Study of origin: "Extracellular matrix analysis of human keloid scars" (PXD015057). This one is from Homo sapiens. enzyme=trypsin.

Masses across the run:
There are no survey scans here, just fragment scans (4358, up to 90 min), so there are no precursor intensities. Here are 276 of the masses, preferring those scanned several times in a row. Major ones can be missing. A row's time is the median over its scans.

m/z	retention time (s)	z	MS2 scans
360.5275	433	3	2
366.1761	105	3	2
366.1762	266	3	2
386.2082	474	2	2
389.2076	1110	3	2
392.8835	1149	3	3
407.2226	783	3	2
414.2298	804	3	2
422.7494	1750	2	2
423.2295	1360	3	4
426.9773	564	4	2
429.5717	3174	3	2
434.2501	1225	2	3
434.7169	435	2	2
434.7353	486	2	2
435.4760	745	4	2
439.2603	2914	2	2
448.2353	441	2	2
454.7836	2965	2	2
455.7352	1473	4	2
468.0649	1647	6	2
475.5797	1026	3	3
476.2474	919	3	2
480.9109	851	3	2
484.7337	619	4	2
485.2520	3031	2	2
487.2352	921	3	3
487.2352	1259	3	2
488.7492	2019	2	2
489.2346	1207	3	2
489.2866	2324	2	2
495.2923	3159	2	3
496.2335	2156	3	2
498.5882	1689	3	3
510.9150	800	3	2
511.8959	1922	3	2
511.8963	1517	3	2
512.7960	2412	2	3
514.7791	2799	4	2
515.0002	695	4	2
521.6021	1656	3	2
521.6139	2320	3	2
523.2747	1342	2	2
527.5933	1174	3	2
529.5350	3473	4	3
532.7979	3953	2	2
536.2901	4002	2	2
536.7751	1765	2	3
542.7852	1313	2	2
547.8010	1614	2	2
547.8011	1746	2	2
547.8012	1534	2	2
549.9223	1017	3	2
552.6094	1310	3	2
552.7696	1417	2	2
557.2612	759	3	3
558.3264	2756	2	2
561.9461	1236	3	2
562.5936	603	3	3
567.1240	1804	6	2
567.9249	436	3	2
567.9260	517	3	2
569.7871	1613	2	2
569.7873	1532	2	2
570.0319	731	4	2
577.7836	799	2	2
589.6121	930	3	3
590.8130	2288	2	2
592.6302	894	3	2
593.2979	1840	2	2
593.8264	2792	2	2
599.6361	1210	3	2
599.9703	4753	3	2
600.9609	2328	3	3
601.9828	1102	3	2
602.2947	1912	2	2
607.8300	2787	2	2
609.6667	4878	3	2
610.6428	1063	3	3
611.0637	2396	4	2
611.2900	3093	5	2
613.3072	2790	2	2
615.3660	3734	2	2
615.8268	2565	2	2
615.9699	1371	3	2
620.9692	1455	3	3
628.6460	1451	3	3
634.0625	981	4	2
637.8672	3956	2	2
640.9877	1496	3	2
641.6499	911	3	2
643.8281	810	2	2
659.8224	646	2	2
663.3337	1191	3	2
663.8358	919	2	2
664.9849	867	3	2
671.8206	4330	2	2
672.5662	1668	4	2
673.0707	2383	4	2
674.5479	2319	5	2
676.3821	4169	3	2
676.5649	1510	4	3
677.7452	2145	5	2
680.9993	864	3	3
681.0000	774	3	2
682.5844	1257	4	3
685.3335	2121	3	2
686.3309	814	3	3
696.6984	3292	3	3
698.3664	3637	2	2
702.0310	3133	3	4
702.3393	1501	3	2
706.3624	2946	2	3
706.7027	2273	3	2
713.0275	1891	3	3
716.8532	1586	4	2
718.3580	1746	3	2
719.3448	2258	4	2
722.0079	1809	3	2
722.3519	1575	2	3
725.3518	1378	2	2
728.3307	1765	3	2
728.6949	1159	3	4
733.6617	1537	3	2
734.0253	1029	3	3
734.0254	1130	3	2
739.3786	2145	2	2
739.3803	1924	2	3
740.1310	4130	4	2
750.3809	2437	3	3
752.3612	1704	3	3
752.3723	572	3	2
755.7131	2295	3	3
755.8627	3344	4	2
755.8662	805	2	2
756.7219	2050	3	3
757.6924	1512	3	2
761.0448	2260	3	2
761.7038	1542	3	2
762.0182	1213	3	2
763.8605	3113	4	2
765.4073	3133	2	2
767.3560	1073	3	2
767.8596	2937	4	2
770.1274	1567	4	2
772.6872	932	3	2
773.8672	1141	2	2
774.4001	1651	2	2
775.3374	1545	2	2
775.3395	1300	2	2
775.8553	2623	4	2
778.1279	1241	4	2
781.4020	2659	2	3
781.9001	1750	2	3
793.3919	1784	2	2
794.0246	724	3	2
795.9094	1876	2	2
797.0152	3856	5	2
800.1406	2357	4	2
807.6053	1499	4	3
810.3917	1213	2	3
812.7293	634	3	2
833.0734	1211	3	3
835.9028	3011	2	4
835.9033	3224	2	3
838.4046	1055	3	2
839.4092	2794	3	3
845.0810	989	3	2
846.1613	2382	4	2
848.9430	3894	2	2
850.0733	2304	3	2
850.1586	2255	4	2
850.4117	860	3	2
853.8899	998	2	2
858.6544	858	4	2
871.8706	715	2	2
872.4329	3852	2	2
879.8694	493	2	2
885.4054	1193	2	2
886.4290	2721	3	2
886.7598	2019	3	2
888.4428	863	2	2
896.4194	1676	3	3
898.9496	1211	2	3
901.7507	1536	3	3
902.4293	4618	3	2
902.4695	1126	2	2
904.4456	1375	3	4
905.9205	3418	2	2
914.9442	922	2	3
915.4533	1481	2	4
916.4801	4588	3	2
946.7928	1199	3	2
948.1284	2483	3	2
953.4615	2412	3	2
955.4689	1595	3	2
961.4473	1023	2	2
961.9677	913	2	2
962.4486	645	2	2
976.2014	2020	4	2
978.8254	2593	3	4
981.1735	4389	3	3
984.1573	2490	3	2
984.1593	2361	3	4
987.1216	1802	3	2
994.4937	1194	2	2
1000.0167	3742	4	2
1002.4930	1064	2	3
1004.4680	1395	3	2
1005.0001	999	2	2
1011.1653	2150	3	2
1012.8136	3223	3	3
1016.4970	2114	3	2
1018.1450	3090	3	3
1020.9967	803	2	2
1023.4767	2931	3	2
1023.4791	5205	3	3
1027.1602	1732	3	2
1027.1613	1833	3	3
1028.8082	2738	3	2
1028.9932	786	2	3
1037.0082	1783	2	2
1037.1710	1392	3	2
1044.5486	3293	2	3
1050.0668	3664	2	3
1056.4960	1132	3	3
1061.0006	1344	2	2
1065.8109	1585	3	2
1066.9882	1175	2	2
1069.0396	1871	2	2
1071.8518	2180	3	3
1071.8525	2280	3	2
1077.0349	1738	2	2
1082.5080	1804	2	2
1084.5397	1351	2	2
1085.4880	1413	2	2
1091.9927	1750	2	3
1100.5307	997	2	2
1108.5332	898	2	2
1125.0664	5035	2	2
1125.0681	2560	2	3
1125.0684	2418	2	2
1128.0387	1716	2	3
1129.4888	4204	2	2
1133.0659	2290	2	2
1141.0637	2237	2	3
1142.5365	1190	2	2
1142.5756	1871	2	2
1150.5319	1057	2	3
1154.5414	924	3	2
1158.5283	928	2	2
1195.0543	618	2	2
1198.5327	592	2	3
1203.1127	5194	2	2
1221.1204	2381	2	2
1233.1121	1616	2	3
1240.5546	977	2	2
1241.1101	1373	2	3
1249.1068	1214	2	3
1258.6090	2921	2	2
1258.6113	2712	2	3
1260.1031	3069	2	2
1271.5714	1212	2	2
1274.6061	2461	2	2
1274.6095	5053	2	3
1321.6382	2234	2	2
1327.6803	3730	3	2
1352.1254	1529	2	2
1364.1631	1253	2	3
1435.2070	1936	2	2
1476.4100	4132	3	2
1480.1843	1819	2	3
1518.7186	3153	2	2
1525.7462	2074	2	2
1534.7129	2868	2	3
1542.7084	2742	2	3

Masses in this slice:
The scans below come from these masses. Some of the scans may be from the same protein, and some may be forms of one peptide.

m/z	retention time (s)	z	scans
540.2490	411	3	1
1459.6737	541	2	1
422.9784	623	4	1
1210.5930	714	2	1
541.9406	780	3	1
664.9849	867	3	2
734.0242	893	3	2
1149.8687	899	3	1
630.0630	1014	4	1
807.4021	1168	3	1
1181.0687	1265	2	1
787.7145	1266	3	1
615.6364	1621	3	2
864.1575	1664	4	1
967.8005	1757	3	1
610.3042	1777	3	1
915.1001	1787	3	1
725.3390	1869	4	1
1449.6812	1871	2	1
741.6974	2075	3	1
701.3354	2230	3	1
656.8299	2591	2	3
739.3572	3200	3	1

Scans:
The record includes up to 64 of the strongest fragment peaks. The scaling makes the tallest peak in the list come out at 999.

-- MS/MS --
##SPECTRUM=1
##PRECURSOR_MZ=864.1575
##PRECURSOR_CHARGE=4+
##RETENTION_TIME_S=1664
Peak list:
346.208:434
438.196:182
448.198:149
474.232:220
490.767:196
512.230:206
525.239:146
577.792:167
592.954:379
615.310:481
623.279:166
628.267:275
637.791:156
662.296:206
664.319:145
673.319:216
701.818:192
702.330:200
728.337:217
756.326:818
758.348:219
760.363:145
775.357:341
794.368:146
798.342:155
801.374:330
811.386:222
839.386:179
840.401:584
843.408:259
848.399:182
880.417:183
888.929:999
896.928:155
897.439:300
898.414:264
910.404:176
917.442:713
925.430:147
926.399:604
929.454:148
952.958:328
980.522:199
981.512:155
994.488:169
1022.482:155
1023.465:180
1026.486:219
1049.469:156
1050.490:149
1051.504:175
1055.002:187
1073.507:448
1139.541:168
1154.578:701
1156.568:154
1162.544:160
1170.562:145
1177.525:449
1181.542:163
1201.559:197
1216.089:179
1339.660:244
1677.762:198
Top candidate: GAP(ox)GDRGEP(ox)GPPGPAGFAGPPGADGQPGAKGEPGDAGAK 35%
Fragment matches: 346.21 y4; 438.20 internal PPGAD; 512.23 b11++; 577.79 y13++; 592.95 y20+++; 615.31 y7; 628.27 internal P(ox)GDRGE; 637.79 b14++; 673.32 b15++; 701.82 b16++; 728.34 a8; 756.33 b8; 775.36 b17++; 801.37 y9; 839.39 b19++; 840.40 y19++; 843.41 y29+++; 880.42 y20-NH3++; 888.93 y20++; 917.44 y21++; 926.40 b10; 952.96 y22++; 1026.49 y23++; 1049.47 b24-NH3++; 1055.00 y24++; 1154.58 y13; 1177.53 b13; 1216.09 y28++; 1339.66 y15; 1677.76 b19

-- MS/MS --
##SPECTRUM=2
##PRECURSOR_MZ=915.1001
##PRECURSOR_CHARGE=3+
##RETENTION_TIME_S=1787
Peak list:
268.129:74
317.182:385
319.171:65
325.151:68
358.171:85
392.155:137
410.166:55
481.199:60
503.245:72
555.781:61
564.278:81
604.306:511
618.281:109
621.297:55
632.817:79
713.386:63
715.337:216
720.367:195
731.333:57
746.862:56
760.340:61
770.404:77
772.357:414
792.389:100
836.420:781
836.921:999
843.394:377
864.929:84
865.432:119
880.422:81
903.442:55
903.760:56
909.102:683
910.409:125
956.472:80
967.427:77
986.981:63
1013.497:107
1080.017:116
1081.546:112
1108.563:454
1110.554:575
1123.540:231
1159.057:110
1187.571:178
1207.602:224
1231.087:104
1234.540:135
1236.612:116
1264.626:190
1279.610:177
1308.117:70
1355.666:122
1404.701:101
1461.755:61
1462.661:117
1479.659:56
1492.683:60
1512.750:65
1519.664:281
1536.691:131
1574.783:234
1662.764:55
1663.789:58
Top candidate: QGPSGASGERGPP(ox)GPMGPPGLAGPP(ox)GESGR 70%
Fragment matches: 268.13 internal GPP(ox); 319.17 y3; 325.15 internal GPP(ox)G; 358.17 y7++; 410.17 b5-NH3; 481.20 b6-NH3; 555.78 y12++; 604.31 y13++; 618.28 y6; 632.82 y14++; 715.34 y7; 731.33 b16-H2O++; 746.86 y16++; 760.34 b17-NH3++; 772.36 y8; 843.39 y9; 880.42 y19++; 909.10 p-H2O+++; 910.41 b10-NH3; 956.47 y10; 967.43 b11-NH3; 986.98 y21++; 1013.50 y11; 1080.02 y23++; 1110.55 y12; 1123.54 y24++; 1159.06 y25++; 1187.57 y26++; 1207.60 y13; 1231.09 y27++; 1234.54 b14-NH3; 1264.63 y14; 1279.61 y28++; 1308.12 y29++; 1479.66 b16; 1519.66 b17-NH3; 1536.69 b17; 1662.76 y18

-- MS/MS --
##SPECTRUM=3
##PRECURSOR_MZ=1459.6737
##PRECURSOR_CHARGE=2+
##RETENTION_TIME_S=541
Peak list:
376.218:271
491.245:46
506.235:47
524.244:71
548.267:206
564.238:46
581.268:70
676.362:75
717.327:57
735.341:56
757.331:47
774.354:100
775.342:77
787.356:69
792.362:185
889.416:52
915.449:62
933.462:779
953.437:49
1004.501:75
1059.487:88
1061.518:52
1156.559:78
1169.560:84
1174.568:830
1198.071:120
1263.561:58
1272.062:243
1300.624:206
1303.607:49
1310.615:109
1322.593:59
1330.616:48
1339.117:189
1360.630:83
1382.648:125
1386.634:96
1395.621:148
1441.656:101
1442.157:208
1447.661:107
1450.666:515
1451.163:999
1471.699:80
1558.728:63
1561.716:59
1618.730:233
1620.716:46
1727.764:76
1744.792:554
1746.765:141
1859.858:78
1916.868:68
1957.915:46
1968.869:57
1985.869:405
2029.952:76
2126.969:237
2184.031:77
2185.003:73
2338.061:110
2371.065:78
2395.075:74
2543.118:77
Top candidate: GPSGPQGPGGPP(ox)GP(ox)KGNSGEP(ox)GAP(ox)GSKGDTGAK 75%
Fragment matches: 376.22 y4; 491.25 y5; 506.24 b6-H2O; 524.24 b6; 548.27 y6; 564.24 b7-NH3; 581.27 b7; 676.36 y7; 717.33 b9-H2O; 735.34 b9; 774.35 b10-H2O; 775.34 b10-NH3; 792.36 b10; 889.42 b11; 915.45 y10-H2O; 933.46 y10; 1004.50 y11; 1059.49 b13; 1061.52 y12; 1156.56 y13-H2O; 1169.56 y26++; 1174.57 y13; 1198.07 y27++; 1263.56 b29-NH3++; 1272.06 b29++; 1300.62 b15; 1303.61 y14; 1310.62 y29++; 1322.59 b30++; 1330.62 y30-NH3++; 1339.12 y30++; 1360.63 y15; 1382.65 y31++; 1386.63 b32++; 1447.66 y16; 1450.67 p-H2O++; 1451.16 p-NH3++; 1471.70 b17; 1558.73 b18; 1561.72 y17; 1618.73 y18; 1727.76 b20-NH3; 1744.79 b20; 1859.86 y20; 1916.87 y21; 1968.87 b23-NH3; 1985.87 b23; 2029.95 y22; 2126.97 y23; 2184.03 y24; 2338.06 y26; 2371.07 b27; 2395.08 y27; 2543.12 b29

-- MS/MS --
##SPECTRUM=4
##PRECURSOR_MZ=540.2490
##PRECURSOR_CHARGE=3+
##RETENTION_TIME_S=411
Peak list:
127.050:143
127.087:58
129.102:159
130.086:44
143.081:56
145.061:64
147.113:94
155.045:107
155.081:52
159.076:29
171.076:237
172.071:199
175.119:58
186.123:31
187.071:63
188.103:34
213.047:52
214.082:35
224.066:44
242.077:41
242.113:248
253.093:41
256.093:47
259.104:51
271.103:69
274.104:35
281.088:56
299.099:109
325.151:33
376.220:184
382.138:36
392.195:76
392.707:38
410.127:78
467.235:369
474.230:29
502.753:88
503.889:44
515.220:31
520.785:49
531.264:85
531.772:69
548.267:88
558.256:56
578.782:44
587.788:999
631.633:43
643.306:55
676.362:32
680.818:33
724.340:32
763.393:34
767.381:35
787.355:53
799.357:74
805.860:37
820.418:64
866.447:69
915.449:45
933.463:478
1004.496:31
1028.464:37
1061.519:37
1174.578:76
Top candidate: GNSGEP(ox)GAP(ox)GSKGDTGAK 90%
Fragment matches: 127.05 internal SG-H2O; 129.10 y1-H2O; 130.09 y1-NH3; 143.08 internal P(ox)G-CO; 145.06 internal SG; 147.11 y1; 155.05 b2-NH3; 159.08 internal TG; 171.08 internal P(ox)G; 172.07 b2; 186.12 internal KG; 187.07 internal GE; 242.08 b3-NH3; 242.11 internal P(ox)GA; 256.09 internal SGE-H2O; 259.10 b3; 274.10 internal SGE; 299.10 b4-NH3; 376.22 y4; 467.24 y10++; 502.75 y11++; 531.26 y12++; 548.27 y6; 578.78 y13-H2O++; 587.79 y13++; 643.31 y14-H2O++; 676.36 y7; 680.82 y15++; 724.34 y16++; 763.39 y8; 820.42 y9; 915.45 y10-H2O; 933.46 y10; 1004.50 y11; 1061.52 y12; 1174.58 y13

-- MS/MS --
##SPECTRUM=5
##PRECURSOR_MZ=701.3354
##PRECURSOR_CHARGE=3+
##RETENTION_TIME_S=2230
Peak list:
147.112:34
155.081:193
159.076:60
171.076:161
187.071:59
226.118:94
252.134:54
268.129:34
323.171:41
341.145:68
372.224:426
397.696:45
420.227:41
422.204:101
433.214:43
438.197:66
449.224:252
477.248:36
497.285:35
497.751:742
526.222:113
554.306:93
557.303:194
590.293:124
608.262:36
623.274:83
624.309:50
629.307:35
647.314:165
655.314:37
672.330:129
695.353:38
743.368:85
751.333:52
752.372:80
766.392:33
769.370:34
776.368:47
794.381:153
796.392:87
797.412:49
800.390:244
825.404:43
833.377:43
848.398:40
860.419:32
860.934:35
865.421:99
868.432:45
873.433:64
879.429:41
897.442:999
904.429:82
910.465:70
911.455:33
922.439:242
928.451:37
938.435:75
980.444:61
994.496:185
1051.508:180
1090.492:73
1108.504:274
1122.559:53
Top candidate: GEPGPP(ox)GPAGFAGPPGADGQPGAK 65%
Fragment matches: 147.11 y1; 155.08 internal PG; 159.08 a2; 171.08 internal P(ox)G; 187.07 b2; 226.12 internal QP; 252.13 internal PGP; 268.13 internal GPP(ox); 323.17 internal AGPP; 341.15 b4; 372.22 y4; 422.20 internal PGPP(ox)G; 438.20 b5; 449.22 y10++; 497.75 y11++; 526.22 internal PGADGQ; 557.30 y6; 608.26 b7; 672.33 y7; 743.37 y8; 800.39 y9; 833.38 b10; 879.43 y10-H2O; 897.44 y10; 980.44 b11; 994.50 y11; 1051.51 y12; 1090.49 b13-H2O; 1108.50 b13; 1122.56 y13

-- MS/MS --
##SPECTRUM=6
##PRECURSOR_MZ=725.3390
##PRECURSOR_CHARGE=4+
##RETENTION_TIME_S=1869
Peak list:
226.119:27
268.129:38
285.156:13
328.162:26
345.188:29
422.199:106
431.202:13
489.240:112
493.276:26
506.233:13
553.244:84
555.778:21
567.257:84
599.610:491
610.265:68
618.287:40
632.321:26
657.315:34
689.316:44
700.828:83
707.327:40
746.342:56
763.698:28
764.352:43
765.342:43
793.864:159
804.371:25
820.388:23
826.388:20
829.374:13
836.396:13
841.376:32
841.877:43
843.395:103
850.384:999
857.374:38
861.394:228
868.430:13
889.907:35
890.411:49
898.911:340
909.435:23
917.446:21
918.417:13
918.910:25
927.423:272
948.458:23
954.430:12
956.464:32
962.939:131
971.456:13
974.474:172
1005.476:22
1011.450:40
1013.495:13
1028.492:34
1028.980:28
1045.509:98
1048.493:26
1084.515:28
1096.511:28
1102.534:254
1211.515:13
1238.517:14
Top candidate: GPP(ox)GPMGPPGLAGPP(ox)GESGREGAPGAEGSP(ox)GR 65%
Fragment matches: 226.12 internal AGP; 268.13 b3; 328.16 y3-NH3; 345.19 y3; 422.20 b5; 489.24 y5; 493.28 internal PPGLAG; 553.24 b6; 567.26 y18+++; 599.61 y19+++; 610.27 b7; 618.29 y6; 657.32 y14++; 689.32 y7; 700.83 y15++; 746.34 y8; 763.70 y25+++; 765.34 y16++; 793.86 y17++; 804.37 b9; 826.39 y27+++; 841.38 y18-H2O++; 841.88 y18-NH3++; 843.40 y9; 850.38 y18++; 861.39 b10; 889.91 y19-H2O++; 890.41 y19-H2O++ iso1; 898.91 y19++; 918.42 y20-H2O++; 918.91 y20-NH3++; 927.42 y20++; 954.43 y11-NH3; 956.46 b11-H2O; 962.94 y21++; 971.46 y11; 974.47 b11; 1028.49 b23++; 1045.51 b12; 1084.52 b13-H2O; 1096.51 y24++; 1102.53 b13

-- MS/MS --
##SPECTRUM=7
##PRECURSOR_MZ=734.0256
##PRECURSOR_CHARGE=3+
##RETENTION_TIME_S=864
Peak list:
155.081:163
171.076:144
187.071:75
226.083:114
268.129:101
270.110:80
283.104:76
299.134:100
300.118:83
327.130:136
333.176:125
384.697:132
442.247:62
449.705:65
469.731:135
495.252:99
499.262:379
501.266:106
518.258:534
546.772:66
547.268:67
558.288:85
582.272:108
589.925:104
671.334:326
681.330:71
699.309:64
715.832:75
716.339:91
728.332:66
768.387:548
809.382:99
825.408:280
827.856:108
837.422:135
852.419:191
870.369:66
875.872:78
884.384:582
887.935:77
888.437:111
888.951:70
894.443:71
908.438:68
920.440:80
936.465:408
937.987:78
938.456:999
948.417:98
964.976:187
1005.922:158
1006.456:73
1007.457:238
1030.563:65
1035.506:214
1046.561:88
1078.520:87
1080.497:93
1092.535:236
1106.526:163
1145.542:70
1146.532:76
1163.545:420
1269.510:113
Top candidate: GETGPAGRPGEVGPP(ox)GPP(ox)GPAGEK 40%
Fragment matches: 155.08 internal GP; 171.08 internal P(ox)G; 187.07 b2; 268.13 internal GPP(ox); 270.11 b3-H2O; 327.13 b4-H2O; 333.18 y3; 384.70 y8++; 469.73 y10++; 501.27 y5; 518.26 y11++; 546.77 y12++; 558.29 y6; 671.33 y7; 768.39 y8; 825.41 y9; 920.44 y10-H2O; 938.46 y10; 1035.51 y11; 1092.54 y12

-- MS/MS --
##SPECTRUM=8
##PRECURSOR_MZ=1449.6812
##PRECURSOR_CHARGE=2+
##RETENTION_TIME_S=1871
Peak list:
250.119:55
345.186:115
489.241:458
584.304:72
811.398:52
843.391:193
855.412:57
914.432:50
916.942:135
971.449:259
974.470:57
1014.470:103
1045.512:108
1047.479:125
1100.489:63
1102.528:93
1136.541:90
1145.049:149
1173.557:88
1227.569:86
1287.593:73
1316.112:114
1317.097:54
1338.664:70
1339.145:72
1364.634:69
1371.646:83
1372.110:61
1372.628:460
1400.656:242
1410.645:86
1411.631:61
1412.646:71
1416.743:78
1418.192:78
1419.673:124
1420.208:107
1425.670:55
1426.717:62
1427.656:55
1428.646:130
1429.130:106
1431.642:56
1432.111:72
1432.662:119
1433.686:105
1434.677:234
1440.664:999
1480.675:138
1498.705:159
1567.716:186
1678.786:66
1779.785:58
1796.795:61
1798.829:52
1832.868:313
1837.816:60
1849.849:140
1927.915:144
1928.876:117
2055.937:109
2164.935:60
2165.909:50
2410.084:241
Top candidate: GPP(ox)GPMGPPGLAGPP(ox)GESGREGAPGAEGSP(ox)GR 35%
Fragment matches: 250.12 b3-H2O; 345.19 y3; 489.24 y5; 843.39 y9; 914.43 y10; 971.45 y11; 974.47 b11; 1045.51 b12; 1100.49 y12; 1102.53 b13; 1136.54 y25-NH3++; 1145.05 y25++; 1173.56 y26++; 1287.59 y28++; 1316.11 y29++; 1372.63 y30++; 1400.66 y15; 1412.65 y31-NH3++; 1440.66 p-H2O++; 1480.68 b17-H2O; 1498.71 b17; 1567.72 b18-H2O; 1779.79 y19-NH3; 1796.80 y19; 1798.83 b20; 1927.92 b21; 2055.94 b23; 2410.08 b27

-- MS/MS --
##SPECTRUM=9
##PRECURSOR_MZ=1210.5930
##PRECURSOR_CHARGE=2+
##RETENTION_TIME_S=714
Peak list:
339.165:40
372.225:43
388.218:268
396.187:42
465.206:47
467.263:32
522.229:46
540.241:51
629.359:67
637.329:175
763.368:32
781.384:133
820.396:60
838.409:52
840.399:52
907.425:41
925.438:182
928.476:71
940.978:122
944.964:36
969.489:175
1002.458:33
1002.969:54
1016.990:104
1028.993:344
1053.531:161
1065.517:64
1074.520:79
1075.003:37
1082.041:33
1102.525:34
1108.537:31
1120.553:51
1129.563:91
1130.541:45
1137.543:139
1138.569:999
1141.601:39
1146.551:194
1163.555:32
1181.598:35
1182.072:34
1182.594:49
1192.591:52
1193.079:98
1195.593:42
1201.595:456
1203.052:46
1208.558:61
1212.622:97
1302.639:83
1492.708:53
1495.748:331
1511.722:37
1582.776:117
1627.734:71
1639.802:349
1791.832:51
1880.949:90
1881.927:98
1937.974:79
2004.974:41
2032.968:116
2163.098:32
Top candidate: GSP(ox)GPAGP(ox)KGSPGEAGRP(ox)GEAGLP(ox)GAK 75%
Fragment matches: 339.17 internal P(ox)GPA; 388.22 y4; 396.19 internal P(ox)GPAG; 465.21 b6-H2O; 467.26 internal PAGP(ox)K; 522.23 b7-H2O; 540.24 b7; 629.36 y7; 763.37 b9-H2O; 781.38 b9; 820.40 y18++; 838.41 b10; 907.43 b11-H2O; 925.44 b11; 928.48 y10; 940.98 y20++; 969.49 y21++; 1016.99 b23++; 1053.53 y23++; 1082.04 y24++; 1129.56 y25-H2O++; 1137.54 b26++; 1138.57 y25++; 1141.60 y12; 1182.07 y26++; 1195.59 y13-NH3; 1201.60 p-H2O++; 1208.56 b14; 1212.62 y13; 1492.71 b17; 1495.75 y16; 1582.78 y17; 1639.80 y18; 1791.83 b20; 1880.95 y20; 1937.97 y21; 2004.97 a23; 2032.97 b23; 2163.10 y24

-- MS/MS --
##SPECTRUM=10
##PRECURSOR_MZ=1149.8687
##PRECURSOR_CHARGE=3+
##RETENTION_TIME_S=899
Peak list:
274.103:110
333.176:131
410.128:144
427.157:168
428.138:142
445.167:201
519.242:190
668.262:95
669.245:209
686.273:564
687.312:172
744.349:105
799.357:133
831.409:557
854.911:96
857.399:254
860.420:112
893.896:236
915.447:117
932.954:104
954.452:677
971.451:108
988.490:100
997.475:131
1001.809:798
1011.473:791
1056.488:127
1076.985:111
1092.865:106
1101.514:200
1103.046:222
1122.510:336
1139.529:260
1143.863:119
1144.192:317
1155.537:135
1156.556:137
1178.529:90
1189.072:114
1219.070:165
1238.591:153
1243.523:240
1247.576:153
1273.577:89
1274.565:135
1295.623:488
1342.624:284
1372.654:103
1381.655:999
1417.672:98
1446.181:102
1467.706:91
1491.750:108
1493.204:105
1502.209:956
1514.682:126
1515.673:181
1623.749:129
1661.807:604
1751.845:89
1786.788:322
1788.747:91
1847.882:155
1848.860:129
Top candidate: GNSGEP(ox)GAP(ox)GSKGDTGAKGEP(ox)GPVGVQGPP(ox)GPAGEEGK 35%
Fragment matches: 274.10 internal SGE; 333.18 y3; 427.16 b5-H2O; 428.14 b5-NH3; 445.17 b5; 519.24 y5; 668.26 b8-H2O; 669.25 b8-NH3; 686.27 b8; 744.35 y8; 831.41 y18++; 857.40 y9; 893.90 b20++; 915.45 y20-H2O++; 954.45 y10; 988.49 y21++; 1011.47 y11; 1076.99 b24++; 1103.05 y24++; 1122.51 y12-NH3; 1139.53 y12; 1143.86 p-H2O+++; 1144.19 p-NH3+++; 1189.07 y26++; 1219.07 b27++; 1238.59 y13; 1243.52 b14; 1247.58 b28++; 1295.62 y14; 1372.65 y30-H2O++; 1381.66 y30++; 1491.75 y16; 1493.20 y33-H2O++; 1502.21 y33++; 1661.81 y18; 1786.79 b20; 1847.88 y20

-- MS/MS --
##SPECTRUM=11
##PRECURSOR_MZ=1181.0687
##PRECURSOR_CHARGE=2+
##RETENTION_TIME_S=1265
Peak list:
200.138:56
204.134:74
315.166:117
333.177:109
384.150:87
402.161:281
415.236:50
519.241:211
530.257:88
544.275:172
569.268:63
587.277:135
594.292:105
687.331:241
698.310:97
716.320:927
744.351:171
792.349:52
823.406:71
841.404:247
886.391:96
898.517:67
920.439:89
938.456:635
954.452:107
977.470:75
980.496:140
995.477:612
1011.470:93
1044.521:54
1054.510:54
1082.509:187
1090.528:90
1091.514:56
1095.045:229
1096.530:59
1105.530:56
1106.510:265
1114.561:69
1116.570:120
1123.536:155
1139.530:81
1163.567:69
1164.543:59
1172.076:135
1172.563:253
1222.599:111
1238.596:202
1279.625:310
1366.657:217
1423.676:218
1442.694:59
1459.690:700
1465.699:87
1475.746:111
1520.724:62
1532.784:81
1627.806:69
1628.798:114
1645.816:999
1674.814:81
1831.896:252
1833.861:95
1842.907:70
Top candidate: GDTGAKGEP(ox)GPVGVQGPPGPAGEEGK 75%
Fragment matches: 200.14 internal AK; 204.13 y2; 315.17 y3-H2O; 333.18 y3; 384.15 b5-H2O; 402.16 b5; 519.24 y5; 530.26 b6; 569.27 b7-H2O; 587.28 b7; 687.33 y7; 698.31 b8-H2O; 716.32 b8; 744.35 y8; 823.41 y18++; 841.40 y9; 886.39 b10; 920.44 y10-H2O; 938.46 y10; 977.47 y11-H2O; 980.50 y21++; 995.48 y11; 1044.52 y23++; 1054.51 a12; 1082.51 b12; 1095.05 y24++; 1105.53 y12-H2O; 1106.51 y12-NH3; 1123.54 y12; 1139.53 b13; 1172.56 p-NH3++; 1222.60 y13; 1238.60 b14; 1279.63 y14; 1366.66 b15; 1423.68 b16; 1475.75 y16; 1520.72 b17; 1627.81 y18-H2O; 1628.80 y18-NH3; 1645.82 y18; 1674.81 b19; 1842.91 b21

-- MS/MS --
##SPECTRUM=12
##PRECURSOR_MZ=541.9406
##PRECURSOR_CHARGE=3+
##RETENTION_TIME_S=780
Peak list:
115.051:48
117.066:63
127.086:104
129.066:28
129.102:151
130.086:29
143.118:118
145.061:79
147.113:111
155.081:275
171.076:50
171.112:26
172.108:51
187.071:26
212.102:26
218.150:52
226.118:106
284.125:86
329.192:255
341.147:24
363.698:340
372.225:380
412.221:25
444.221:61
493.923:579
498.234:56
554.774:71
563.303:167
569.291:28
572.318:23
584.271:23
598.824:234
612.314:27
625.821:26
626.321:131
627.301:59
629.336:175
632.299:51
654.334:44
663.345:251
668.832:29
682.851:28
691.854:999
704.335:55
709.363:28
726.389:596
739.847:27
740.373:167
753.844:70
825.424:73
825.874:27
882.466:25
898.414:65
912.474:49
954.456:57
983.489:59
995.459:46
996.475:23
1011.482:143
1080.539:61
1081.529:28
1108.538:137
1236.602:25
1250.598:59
Top candidate: unidentified

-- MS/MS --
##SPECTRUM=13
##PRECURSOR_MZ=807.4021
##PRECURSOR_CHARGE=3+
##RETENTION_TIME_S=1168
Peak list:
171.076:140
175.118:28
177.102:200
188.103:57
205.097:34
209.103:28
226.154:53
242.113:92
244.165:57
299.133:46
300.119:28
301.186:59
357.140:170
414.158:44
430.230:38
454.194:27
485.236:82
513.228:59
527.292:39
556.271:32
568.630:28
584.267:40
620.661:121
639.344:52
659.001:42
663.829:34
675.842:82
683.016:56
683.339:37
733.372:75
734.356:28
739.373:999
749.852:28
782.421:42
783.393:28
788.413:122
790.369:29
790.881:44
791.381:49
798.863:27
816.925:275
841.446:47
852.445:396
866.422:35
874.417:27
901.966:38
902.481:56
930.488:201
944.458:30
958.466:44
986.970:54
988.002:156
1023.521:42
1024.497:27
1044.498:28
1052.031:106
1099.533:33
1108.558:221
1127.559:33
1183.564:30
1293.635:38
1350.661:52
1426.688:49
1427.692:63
Top candidate: GFP(ox)GADGVAGPKGPAGERGSP(ox)GPAGPK 70%
Fragment matches: 171.08 internal P(ox)G; 177.10 a2; 205.10 b2; 226.15 y2-H2O; 242.11 internal P(ox)GA; 244.17 y2; 301.19 y3; 357.14 internal P(ox)GAD; 414.16 internal P(ox)GADG; 513.23 internal P(ox)GADGV; 639.34 y7; 675.84 y15++; 739.37 y25+++; 783.39 y9; 788.41 y17++; 816.93 y18++; 852.45 y19++; 930.49 y21++; 988.00 y22++; 1023.52 y23++; 1052.03 y24++; 1108.56 y25++

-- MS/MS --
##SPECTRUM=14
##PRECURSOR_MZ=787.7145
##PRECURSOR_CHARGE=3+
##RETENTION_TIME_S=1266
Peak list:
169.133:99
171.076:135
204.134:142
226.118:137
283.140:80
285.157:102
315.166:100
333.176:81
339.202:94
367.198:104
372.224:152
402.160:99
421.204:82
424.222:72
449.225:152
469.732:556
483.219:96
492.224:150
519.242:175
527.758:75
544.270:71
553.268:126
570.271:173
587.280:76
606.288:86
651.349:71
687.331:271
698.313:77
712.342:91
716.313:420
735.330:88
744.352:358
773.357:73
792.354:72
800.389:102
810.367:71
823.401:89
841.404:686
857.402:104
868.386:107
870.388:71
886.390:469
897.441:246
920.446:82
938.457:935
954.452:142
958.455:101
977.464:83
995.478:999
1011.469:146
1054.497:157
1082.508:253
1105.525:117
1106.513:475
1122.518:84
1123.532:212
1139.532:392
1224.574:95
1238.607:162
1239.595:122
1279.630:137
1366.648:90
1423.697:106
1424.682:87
Top candidate: GDTGAKGEP(ox)GPVGVQGPPGPAGEEGK 75%
Fragment matches: 171.08 internal P(ox)G; 204.13 y2; 226.12 internal GPA; 283.14 internal QGP; 285.16 internal GVQ; 315.17 y3-H2O; 333.18 y3; 367.20 internal P(ox)GPV; 402.16 b5; 421.20 y9++; 424.22 internal P(ox)GPVG; 469.73 y10++; 483.22 b11-H2O++; 492.22 b11++; 519.24 y5; 553.27 y12-H2O++; 570.27 b13++; 587.28 b7; 687.33 y7; 698.31 b8-H2O; 712.34 b16++; 716.31 b8; 744.35 y8; 800.39 b18-H2O++; 823.40 y18++; 841.40 y9; 868.39 b10-H2O; 886.39 b10; 920.45 y10-H2O; 938.46 y10; 977.46 y11-H2O; 995.48 y11; 1082.51 b12; 1105.53 y12-H2O; 1106.51 y12-NH3; 1122.52 b13-NH3; 1123.53 y12; 1139.53 b13; 1238.61 b14; 1279.63 y14; 1366.65 b15; 1423.70 b16

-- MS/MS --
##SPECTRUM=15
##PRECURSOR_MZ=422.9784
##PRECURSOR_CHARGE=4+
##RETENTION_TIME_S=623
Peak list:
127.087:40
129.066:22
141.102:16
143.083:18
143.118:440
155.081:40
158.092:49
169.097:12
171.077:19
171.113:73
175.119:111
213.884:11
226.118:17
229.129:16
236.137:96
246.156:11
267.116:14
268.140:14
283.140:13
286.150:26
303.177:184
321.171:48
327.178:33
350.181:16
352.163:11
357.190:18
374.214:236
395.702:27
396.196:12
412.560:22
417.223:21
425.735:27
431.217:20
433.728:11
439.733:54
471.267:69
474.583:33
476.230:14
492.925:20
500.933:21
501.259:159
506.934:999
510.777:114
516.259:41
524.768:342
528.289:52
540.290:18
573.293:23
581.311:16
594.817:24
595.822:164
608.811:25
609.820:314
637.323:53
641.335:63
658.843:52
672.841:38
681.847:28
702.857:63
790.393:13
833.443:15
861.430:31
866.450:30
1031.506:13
Top candidate: GLPGERGRPGAP(ox)GPAGAR 90%
Fragment matches: 127.09 internal PG-CO; 129.07 internal GA; 141.10 internal PA-CO; 143.08 internal P(ox)G-CO; 143.12 a2; 155.08 internal PG; 158.09 y1-NH3; 169.10 internal PA; 171.08 internal P(ox)G; 171.11 b2; 175.12 y1; 226.12 internal PGA; 229.13 y2-NH3; 236.14 y5++; 246.16 y2; 283.14 internal GPAG; 286.15 y3-NH3; 303.18 y3; 321.17 y7++; 357.19 y4-NH3; 374.21 y4; 412.56 y13+++; 433.73 y10++; 471.27 y5; 474.58 y15+++; 506.93 y16+++; 528.29 y6; 540.29 y12++; 581.31 b12++; 609.82 b13++; 641.34 y7; 702.86 y15-NH3++; 866.45 y10

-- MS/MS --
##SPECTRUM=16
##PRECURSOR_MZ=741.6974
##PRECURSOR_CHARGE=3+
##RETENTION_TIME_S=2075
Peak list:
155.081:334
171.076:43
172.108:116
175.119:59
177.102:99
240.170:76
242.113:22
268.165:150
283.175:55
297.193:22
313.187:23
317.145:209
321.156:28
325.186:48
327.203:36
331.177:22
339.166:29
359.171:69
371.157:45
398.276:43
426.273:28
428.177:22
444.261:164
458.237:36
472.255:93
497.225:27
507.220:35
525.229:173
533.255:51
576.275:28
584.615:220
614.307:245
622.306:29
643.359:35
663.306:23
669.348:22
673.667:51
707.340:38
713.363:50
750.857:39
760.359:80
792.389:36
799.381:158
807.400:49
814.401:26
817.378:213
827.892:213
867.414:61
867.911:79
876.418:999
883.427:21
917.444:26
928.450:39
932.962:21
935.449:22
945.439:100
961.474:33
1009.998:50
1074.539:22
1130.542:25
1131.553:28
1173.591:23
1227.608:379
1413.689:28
Top candidate: GFPGLPGPSGEPGKQGPSGASGER 99%
Fragment matches: 155.08 internal PG; 175.12 y1; 177.10 a2; 242.11 internal GPS; 268.17 internal PGL; 283.18 internal PGK; 325.19 internal GLPG; 331.18 a4; 339.17 internal PGPS; 359.17 b4; 371.16 internal PSGE; 444.26 a5; 472.26 b5; 525.23 internal PGPSGE; 576.28 y6; 614.31 y13++; 663.31 y7; 673.67 y22+++; 707.34 y15++; 750.86 y16++; 760.36 y8; 799.38 y17++; 817.38 y9; 827.89 y18++; 867.41 y19-H2O++; 867.91 y19-NH3++; 876.42 y19++; 932.96 y20++; 945.44 y10; 961.47 y21++; 1010.00 y22++; 1227.61 y13

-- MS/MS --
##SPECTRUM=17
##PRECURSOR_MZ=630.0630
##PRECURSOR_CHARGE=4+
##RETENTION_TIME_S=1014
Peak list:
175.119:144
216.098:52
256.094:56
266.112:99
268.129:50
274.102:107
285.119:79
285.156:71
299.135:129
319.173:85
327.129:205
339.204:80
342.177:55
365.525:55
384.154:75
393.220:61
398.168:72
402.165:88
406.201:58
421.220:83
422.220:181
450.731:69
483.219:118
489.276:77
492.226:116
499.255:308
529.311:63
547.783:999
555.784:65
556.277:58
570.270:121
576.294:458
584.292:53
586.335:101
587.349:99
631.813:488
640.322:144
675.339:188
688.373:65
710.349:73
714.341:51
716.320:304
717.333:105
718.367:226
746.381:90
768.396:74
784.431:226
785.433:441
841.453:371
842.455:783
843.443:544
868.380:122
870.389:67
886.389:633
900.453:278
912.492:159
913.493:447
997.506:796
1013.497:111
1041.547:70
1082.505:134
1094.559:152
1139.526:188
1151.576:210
Top candidate: GDTGAKGEP(ox)GPVGVQGPPGPAGEEGKR 75%
Fragment matches: 175.12 y1; 256.09 b3-H2O; 268.13 internal P(ox)GP; 274.10 b3; 285.16 internal GVQ; 342.18 internal GVQG; 365.53 y11+++; 384.15 b5-H2O; 402.17 b5; 422.22 y8++; 450.73 y9++; 483.22 b11-H2O++; 489.28 y4; 492.23 b11++; 499.26 y10++; 547.78 y11++; 570.27 b13++; 576.29 y12++; 631.81 y13-NH3++; 640.32 y13++; 675.34 y6; 716.32 b8; 718.37 y15++; 746.38 y7; 868.38 b10-H2O; 886.39 b10; 900.45 y9; 997.51 y10; 1082.51 b12; 1094.56 y11; 1139.53 b13; 1151.58 y12

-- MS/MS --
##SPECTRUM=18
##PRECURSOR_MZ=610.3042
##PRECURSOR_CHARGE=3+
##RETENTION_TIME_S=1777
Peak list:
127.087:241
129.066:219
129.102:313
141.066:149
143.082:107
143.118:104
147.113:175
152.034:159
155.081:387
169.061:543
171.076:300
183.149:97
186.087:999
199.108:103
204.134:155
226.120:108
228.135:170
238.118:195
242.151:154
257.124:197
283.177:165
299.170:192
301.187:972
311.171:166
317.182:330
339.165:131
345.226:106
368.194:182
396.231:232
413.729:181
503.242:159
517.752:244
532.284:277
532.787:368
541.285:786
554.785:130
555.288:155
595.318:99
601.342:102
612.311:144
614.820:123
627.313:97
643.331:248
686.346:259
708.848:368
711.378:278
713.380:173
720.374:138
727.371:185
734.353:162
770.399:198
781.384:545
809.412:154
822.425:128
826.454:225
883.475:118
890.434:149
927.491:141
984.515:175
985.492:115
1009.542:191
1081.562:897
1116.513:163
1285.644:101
Top candidate: GQAGVMGFPGPKGAAGEP(ox)GK 70% / GQAGVMGFPGP(ox)KGAAGEPGK 30%
Localization is not certain.
Fragment matches under the best match: 129.10 y1-H2O; 147.11 y1; 169.06 b2-NH3; 186.09 b2; 204.13 y2; 228.14 internal AGV; 257.12 b3; 283.18 internal GPK; 299.17 y3-H2O; 317.18 y3; 503.24 y5; 532.28 y12-H2O++; 532.79 y12-H2O++ iso1; 541.29 y12++; 555.29 b12-H2O++; 614.82 y13++; 627.31 y7-H2O; 643.33 y14++; 708.85 y15++; 927.49 y10; 984.52 y11; 1081.56 y12; 1285.64 y14

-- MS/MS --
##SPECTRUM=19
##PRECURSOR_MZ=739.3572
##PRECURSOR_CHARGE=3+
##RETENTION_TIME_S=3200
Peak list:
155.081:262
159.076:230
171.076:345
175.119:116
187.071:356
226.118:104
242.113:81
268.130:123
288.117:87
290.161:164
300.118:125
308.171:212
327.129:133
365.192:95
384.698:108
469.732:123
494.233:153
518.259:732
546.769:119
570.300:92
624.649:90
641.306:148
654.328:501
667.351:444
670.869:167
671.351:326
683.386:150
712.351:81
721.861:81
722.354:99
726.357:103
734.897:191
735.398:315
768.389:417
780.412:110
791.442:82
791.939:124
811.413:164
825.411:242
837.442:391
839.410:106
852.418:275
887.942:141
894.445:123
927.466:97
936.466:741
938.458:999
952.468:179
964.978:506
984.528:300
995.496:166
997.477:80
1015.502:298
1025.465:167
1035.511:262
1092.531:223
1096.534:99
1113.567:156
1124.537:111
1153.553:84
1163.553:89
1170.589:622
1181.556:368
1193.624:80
Top candidate: GETGPAGRP(ox)GEVGPP(ox)GPP(ox)GPAGEK 65%
Fragment matches: 155.08 internal GP; 159.08 a2; 171.08 internal P(ox)G; 187.07 b2; 226.12 internal GPA; 268.13 internal GPP(ox); 288.12 b3; 300.12 internal P(ox)GE; 327.13 b4-H2O; 384.70 y8++; 469.73 y10++; 518.26 y11++; 546.77 y12++; 726.36 b8; 768.39 y8; 825.41 y9; 852.42 y18++; 887.94 y19++; 927.47 y20-H2O++; 936.47 y20++; 938.46 y10; 964.98 y21++; 1015.50 y22++; 1025.47 b11; 1035.51 y11; 1092.53 y12; 1096.53 a12; 1124.54 b12; 1153.55 a13; 1163.55 b13-H2O; 1181.56 b13

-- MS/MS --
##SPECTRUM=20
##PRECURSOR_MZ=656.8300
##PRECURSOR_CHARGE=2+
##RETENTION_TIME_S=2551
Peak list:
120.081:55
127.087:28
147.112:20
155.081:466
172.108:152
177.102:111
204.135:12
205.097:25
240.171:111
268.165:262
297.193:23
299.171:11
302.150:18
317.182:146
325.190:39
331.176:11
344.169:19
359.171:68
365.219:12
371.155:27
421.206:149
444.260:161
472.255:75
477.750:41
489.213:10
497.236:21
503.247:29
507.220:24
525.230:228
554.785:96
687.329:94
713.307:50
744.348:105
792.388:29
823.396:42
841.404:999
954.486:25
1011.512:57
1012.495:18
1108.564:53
Compared with scan 16, the neutral mass is about 910.42 Da lighter. Recurring here: that scan's b4 and b5. Moved by the same mass, divided by the ion's charge: scan 16's y13 to 317.18 (y3 here), y17++ to 344.17 (y7++ here), y19++ to 421.21 (y9++ here), y20++ to 477.75 (y10++ here), y22++ to 554.79 (y12++ here).
Top candidate: GFPGLPGPSGEP(ox)GK 90%
Fragment matches: 120.08 immonium F; 127.09 internal PG-CO; 147.11 y1; 155.08 internal PG; 177.10 a2; 204.14 y2; 205.10 b2; 268.17 internal PGL; 299.17 y3-H2O; 302.15 b3; 317.18 y3; 331.18 a4; 344.17 y7++; 359.17 b4; 365.22 internal PGLP; 371.16 internal PSGE; 421.21 y9++; 444.26 a5; 472.26 b5; 477.75 y10++; 503.25 y5; 525.23 internal PGPSGE; 554.79 y12++; 687.33 y7; 744.35 y8; 823.40 y9-H2O; 841.40 y9; 954.49 y10; 1011.51 y11; 1108.56 y12

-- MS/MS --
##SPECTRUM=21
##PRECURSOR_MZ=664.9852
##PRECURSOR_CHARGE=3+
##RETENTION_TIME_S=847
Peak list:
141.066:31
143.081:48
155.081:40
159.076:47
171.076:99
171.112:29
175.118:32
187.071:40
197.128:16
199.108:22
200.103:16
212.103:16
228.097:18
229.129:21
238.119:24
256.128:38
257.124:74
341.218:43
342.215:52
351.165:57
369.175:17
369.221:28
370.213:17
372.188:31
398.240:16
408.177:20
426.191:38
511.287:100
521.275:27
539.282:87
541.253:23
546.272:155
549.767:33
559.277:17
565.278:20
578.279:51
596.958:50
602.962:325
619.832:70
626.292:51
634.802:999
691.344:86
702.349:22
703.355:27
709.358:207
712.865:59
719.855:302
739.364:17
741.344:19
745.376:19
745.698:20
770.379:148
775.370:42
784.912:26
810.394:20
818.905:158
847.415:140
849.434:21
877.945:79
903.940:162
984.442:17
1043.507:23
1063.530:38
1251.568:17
Top candidate: GEP(ox)GPTGLP(ox)GPP(ox)GERGGP(ox)GSR 75%
Fragment matches: 143.08 internal P(ox)G-CO; 155.08 internal GP; 159.08 a2; 171.08 internal P(ox)G; 171.11 internal GL; 175.12 y1; 187.07 b2; 199.11 internal PT; 228.10 internal GGP(ox); 238.12 internal GPT-H2O; 256.13 internal GPT; 369.18 internal P(ox)GPT; 539.28 internal P(ox)GPTGL; 541.25 y11-NH3++; 549.77 y11++; 565.28 y18+++; 578.28 y12++; 602.96 y19+++; 626.29 y13-NH3++; 634.80 y13++; 691.34 y14++; 719.86 y15++; 770.38 y16++; 810.39 y17-NH3++; 818.91 y17++; 847.42 y18++; 903.94 y19++; 984.44 y10-NH3; 1251.57 y13-NH3

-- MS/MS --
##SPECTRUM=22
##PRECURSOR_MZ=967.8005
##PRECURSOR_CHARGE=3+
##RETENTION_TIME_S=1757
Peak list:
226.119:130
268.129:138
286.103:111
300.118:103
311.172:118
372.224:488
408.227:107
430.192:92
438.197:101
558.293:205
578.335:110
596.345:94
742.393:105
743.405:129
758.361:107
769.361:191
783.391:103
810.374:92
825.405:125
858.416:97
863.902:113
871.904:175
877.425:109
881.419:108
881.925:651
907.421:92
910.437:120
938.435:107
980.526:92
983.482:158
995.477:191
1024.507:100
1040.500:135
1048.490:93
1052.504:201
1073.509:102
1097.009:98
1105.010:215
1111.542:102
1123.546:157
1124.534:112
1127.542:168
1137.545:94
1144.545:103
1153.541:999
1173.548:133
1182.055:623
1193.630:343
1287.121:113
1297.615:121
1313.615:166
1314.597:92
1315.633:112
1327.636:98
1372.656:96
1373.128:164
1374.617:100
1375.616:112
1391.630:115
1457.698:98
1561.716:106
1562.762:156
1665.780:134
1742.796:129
Top candidate: unassigned

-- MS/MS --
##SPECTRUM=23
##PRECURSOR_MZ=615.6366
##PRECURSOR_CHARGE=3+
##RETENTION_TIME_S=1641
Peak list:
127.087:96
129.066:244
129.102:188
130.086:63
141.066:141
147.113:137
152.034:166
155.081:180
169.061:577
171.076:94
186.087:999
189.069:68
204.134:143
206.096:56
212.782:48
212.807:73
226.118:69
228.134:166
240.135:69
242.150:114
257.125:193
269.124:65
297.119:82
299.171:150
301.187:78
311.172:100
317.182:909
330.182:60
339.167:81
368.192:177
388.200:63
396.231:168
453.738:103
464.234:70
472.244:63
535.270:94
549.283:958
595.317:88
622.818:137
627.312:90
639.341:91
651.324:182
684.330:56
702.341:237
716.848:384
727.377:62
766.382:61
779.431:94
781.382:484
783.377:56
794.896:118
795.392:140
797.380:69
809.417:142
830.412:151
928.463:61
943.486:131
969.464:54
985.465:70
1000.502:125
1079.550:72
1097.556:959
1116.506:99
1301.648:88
Top candidate: GQAGVMGFPGP(ox)KGAAGEP(ox)GK 75%
Fragment matches: 127.09 internal PG-CO; 129.07 internal AG; 129.10 y1-H2O; 130.09 y1-NH3; 147.11 y1; 155.08 internal PG; 169.06 b2-NH3; 171.08 internal GP(ox); 186.09 b2; 189.07 internal MG; 204.13 y2; 228.13 internal AGV; 242.15 internal P(ox)K; 257.13 b3; 297.12 b4-NH3; 299.17 y3-H2O; 317.18 y3; 472.24 y10++; 549.28 y12++; 622.82 y13++; 627.31 y7-H2O; 651.32 y14++; 684.33 y8-H2O; 702.34 y8; 716.85 y15++; 766.38 y16++; 794.90 y17++; 795.39 y17++ iso1; 830.41 y18++; 943.49 y10; 1000.50 y11; 1079.55 y12-H2O; 1097.56 y12; 1301.65 y14

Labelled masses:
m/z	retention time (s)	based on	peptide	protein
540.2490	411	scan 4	GNSGEP(ox)GAP(ox)GSKGDTGAK	COL1A1
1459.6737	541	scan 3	GPSGPQGPGGPP(ox)GP(ox)KGNSGEP(ox)GAP(ox)GSKGDTGAK (uncertain)	COL1A1, if the peptide is right
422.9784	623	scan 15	GLPGERGRPGAP(ox)GPAGAR	COL1A1
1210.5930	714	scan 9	GSP(ox)GPAGP(ox)KGSPGEAGRP(ox)GEAGLP(ox)GAK (uncertain)	COL1A1, if the peptide is right
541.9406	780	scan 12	unlabelled	-
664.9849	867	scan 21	GEP(ox)GPTGLP(ox)GPP(ox)GERGGP(ox)GSR (uncertain)	COL1A1, if the peptide is right
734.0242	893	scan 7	GETGPAGRPGEVGPP(ox)GPP(ox)GPAGEK (only a guess)	COL1A1, if the peptide is right
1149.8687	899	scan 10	GNSGEP(ox)GAP(ox)GSKGDTGAKGEP(ox)GPVGVQGPP(ox)GPAGEEGK (only a guess)	COL1A1, if the peptide is right
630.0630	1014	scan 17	GDTGAKGEP(ox)GPVGVQGPPGPAGEEGKR (uncertain)	COL1A1, if the peptide is right
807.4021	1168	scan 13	GFP(ox)GADGVAGPKGPAGERGSP(ox)GPAGPK (uncertain)	COL1A1, if the peptide is right
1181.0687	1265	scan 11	GDTGAKGEP(ox)GPVGVQGPPGPAGEEGK (uncertain)	COL1A1, if the peptide is right
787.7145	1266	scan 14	GDTGAKGEP(ox)GPVGVQGPPGPAGEEGK (uncertain)	COL1A1, if the peptide is right
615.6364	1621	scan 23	GQAGVMGFPGP(ox)KGAAGEP(ox)GK (uncertain)	COL1A1, if the peptide is right
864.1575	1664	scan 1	GAP(ox)GDRGEP(ox)GPPGPAGFAGPPGADGQPGAKGEPGDAGAK (only a guess)	COL1A1, if the peptide is right
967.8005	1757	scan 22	unlabelled	-
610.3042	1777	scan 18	GQAGVMGFPGPKGAAGEP(ox)GK (site uncertain)	COL1A1
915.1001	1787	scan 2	QGPSGASGERGPP(ox)GPMGPPGLAGPP(ox)GESGR (uncertain)	COL1A1, if the peptide is right
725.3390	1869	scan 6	GPP(ox)GPMGPPGLAGPP(ox)GESGREGAPGAEGSP(ox)GR (uncertain)	COL1A1, if the peptide is right
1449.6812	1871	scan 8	GPP(ox)GPMGPPGLAGPP(ox)GESGREGAPGAEGSP(ox)GR (only a guess)	COL1A1, if the peptide is right
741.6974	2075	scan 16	GFPGLPGPSGEPGKQGPSGASGER	COL1A1
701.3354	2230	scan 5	GEPGPP(ox)GPAGFAGPPGADGQPGAK (uncertain)	COL1A1, if the peptide is right
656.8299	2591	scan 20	GFPGLPGPSGEP(ox)GK	COL1A1 (or a close relative)
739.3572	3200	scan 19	GETGPAGRP(ox)GEVGPP(ox)GPP(ox)GPAGEK (uncertain)	COL1A1, if the peptide is right

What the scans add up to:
- Scans 4, 15, 16, 18 and 20: 5 peptides of Collagen alpha-1(I) chain (COL1A1, P02452). These scans cover residues 305-322, 431-448, 575-594 and 971-994 of its 1464 residues. 1 of the peptides could also come from a close relative. Scans 1, 2, 3, 5, 6, 7, 8, 9, 10, 11, 13, 14, 17, 19, 21 and 23 may belong here too.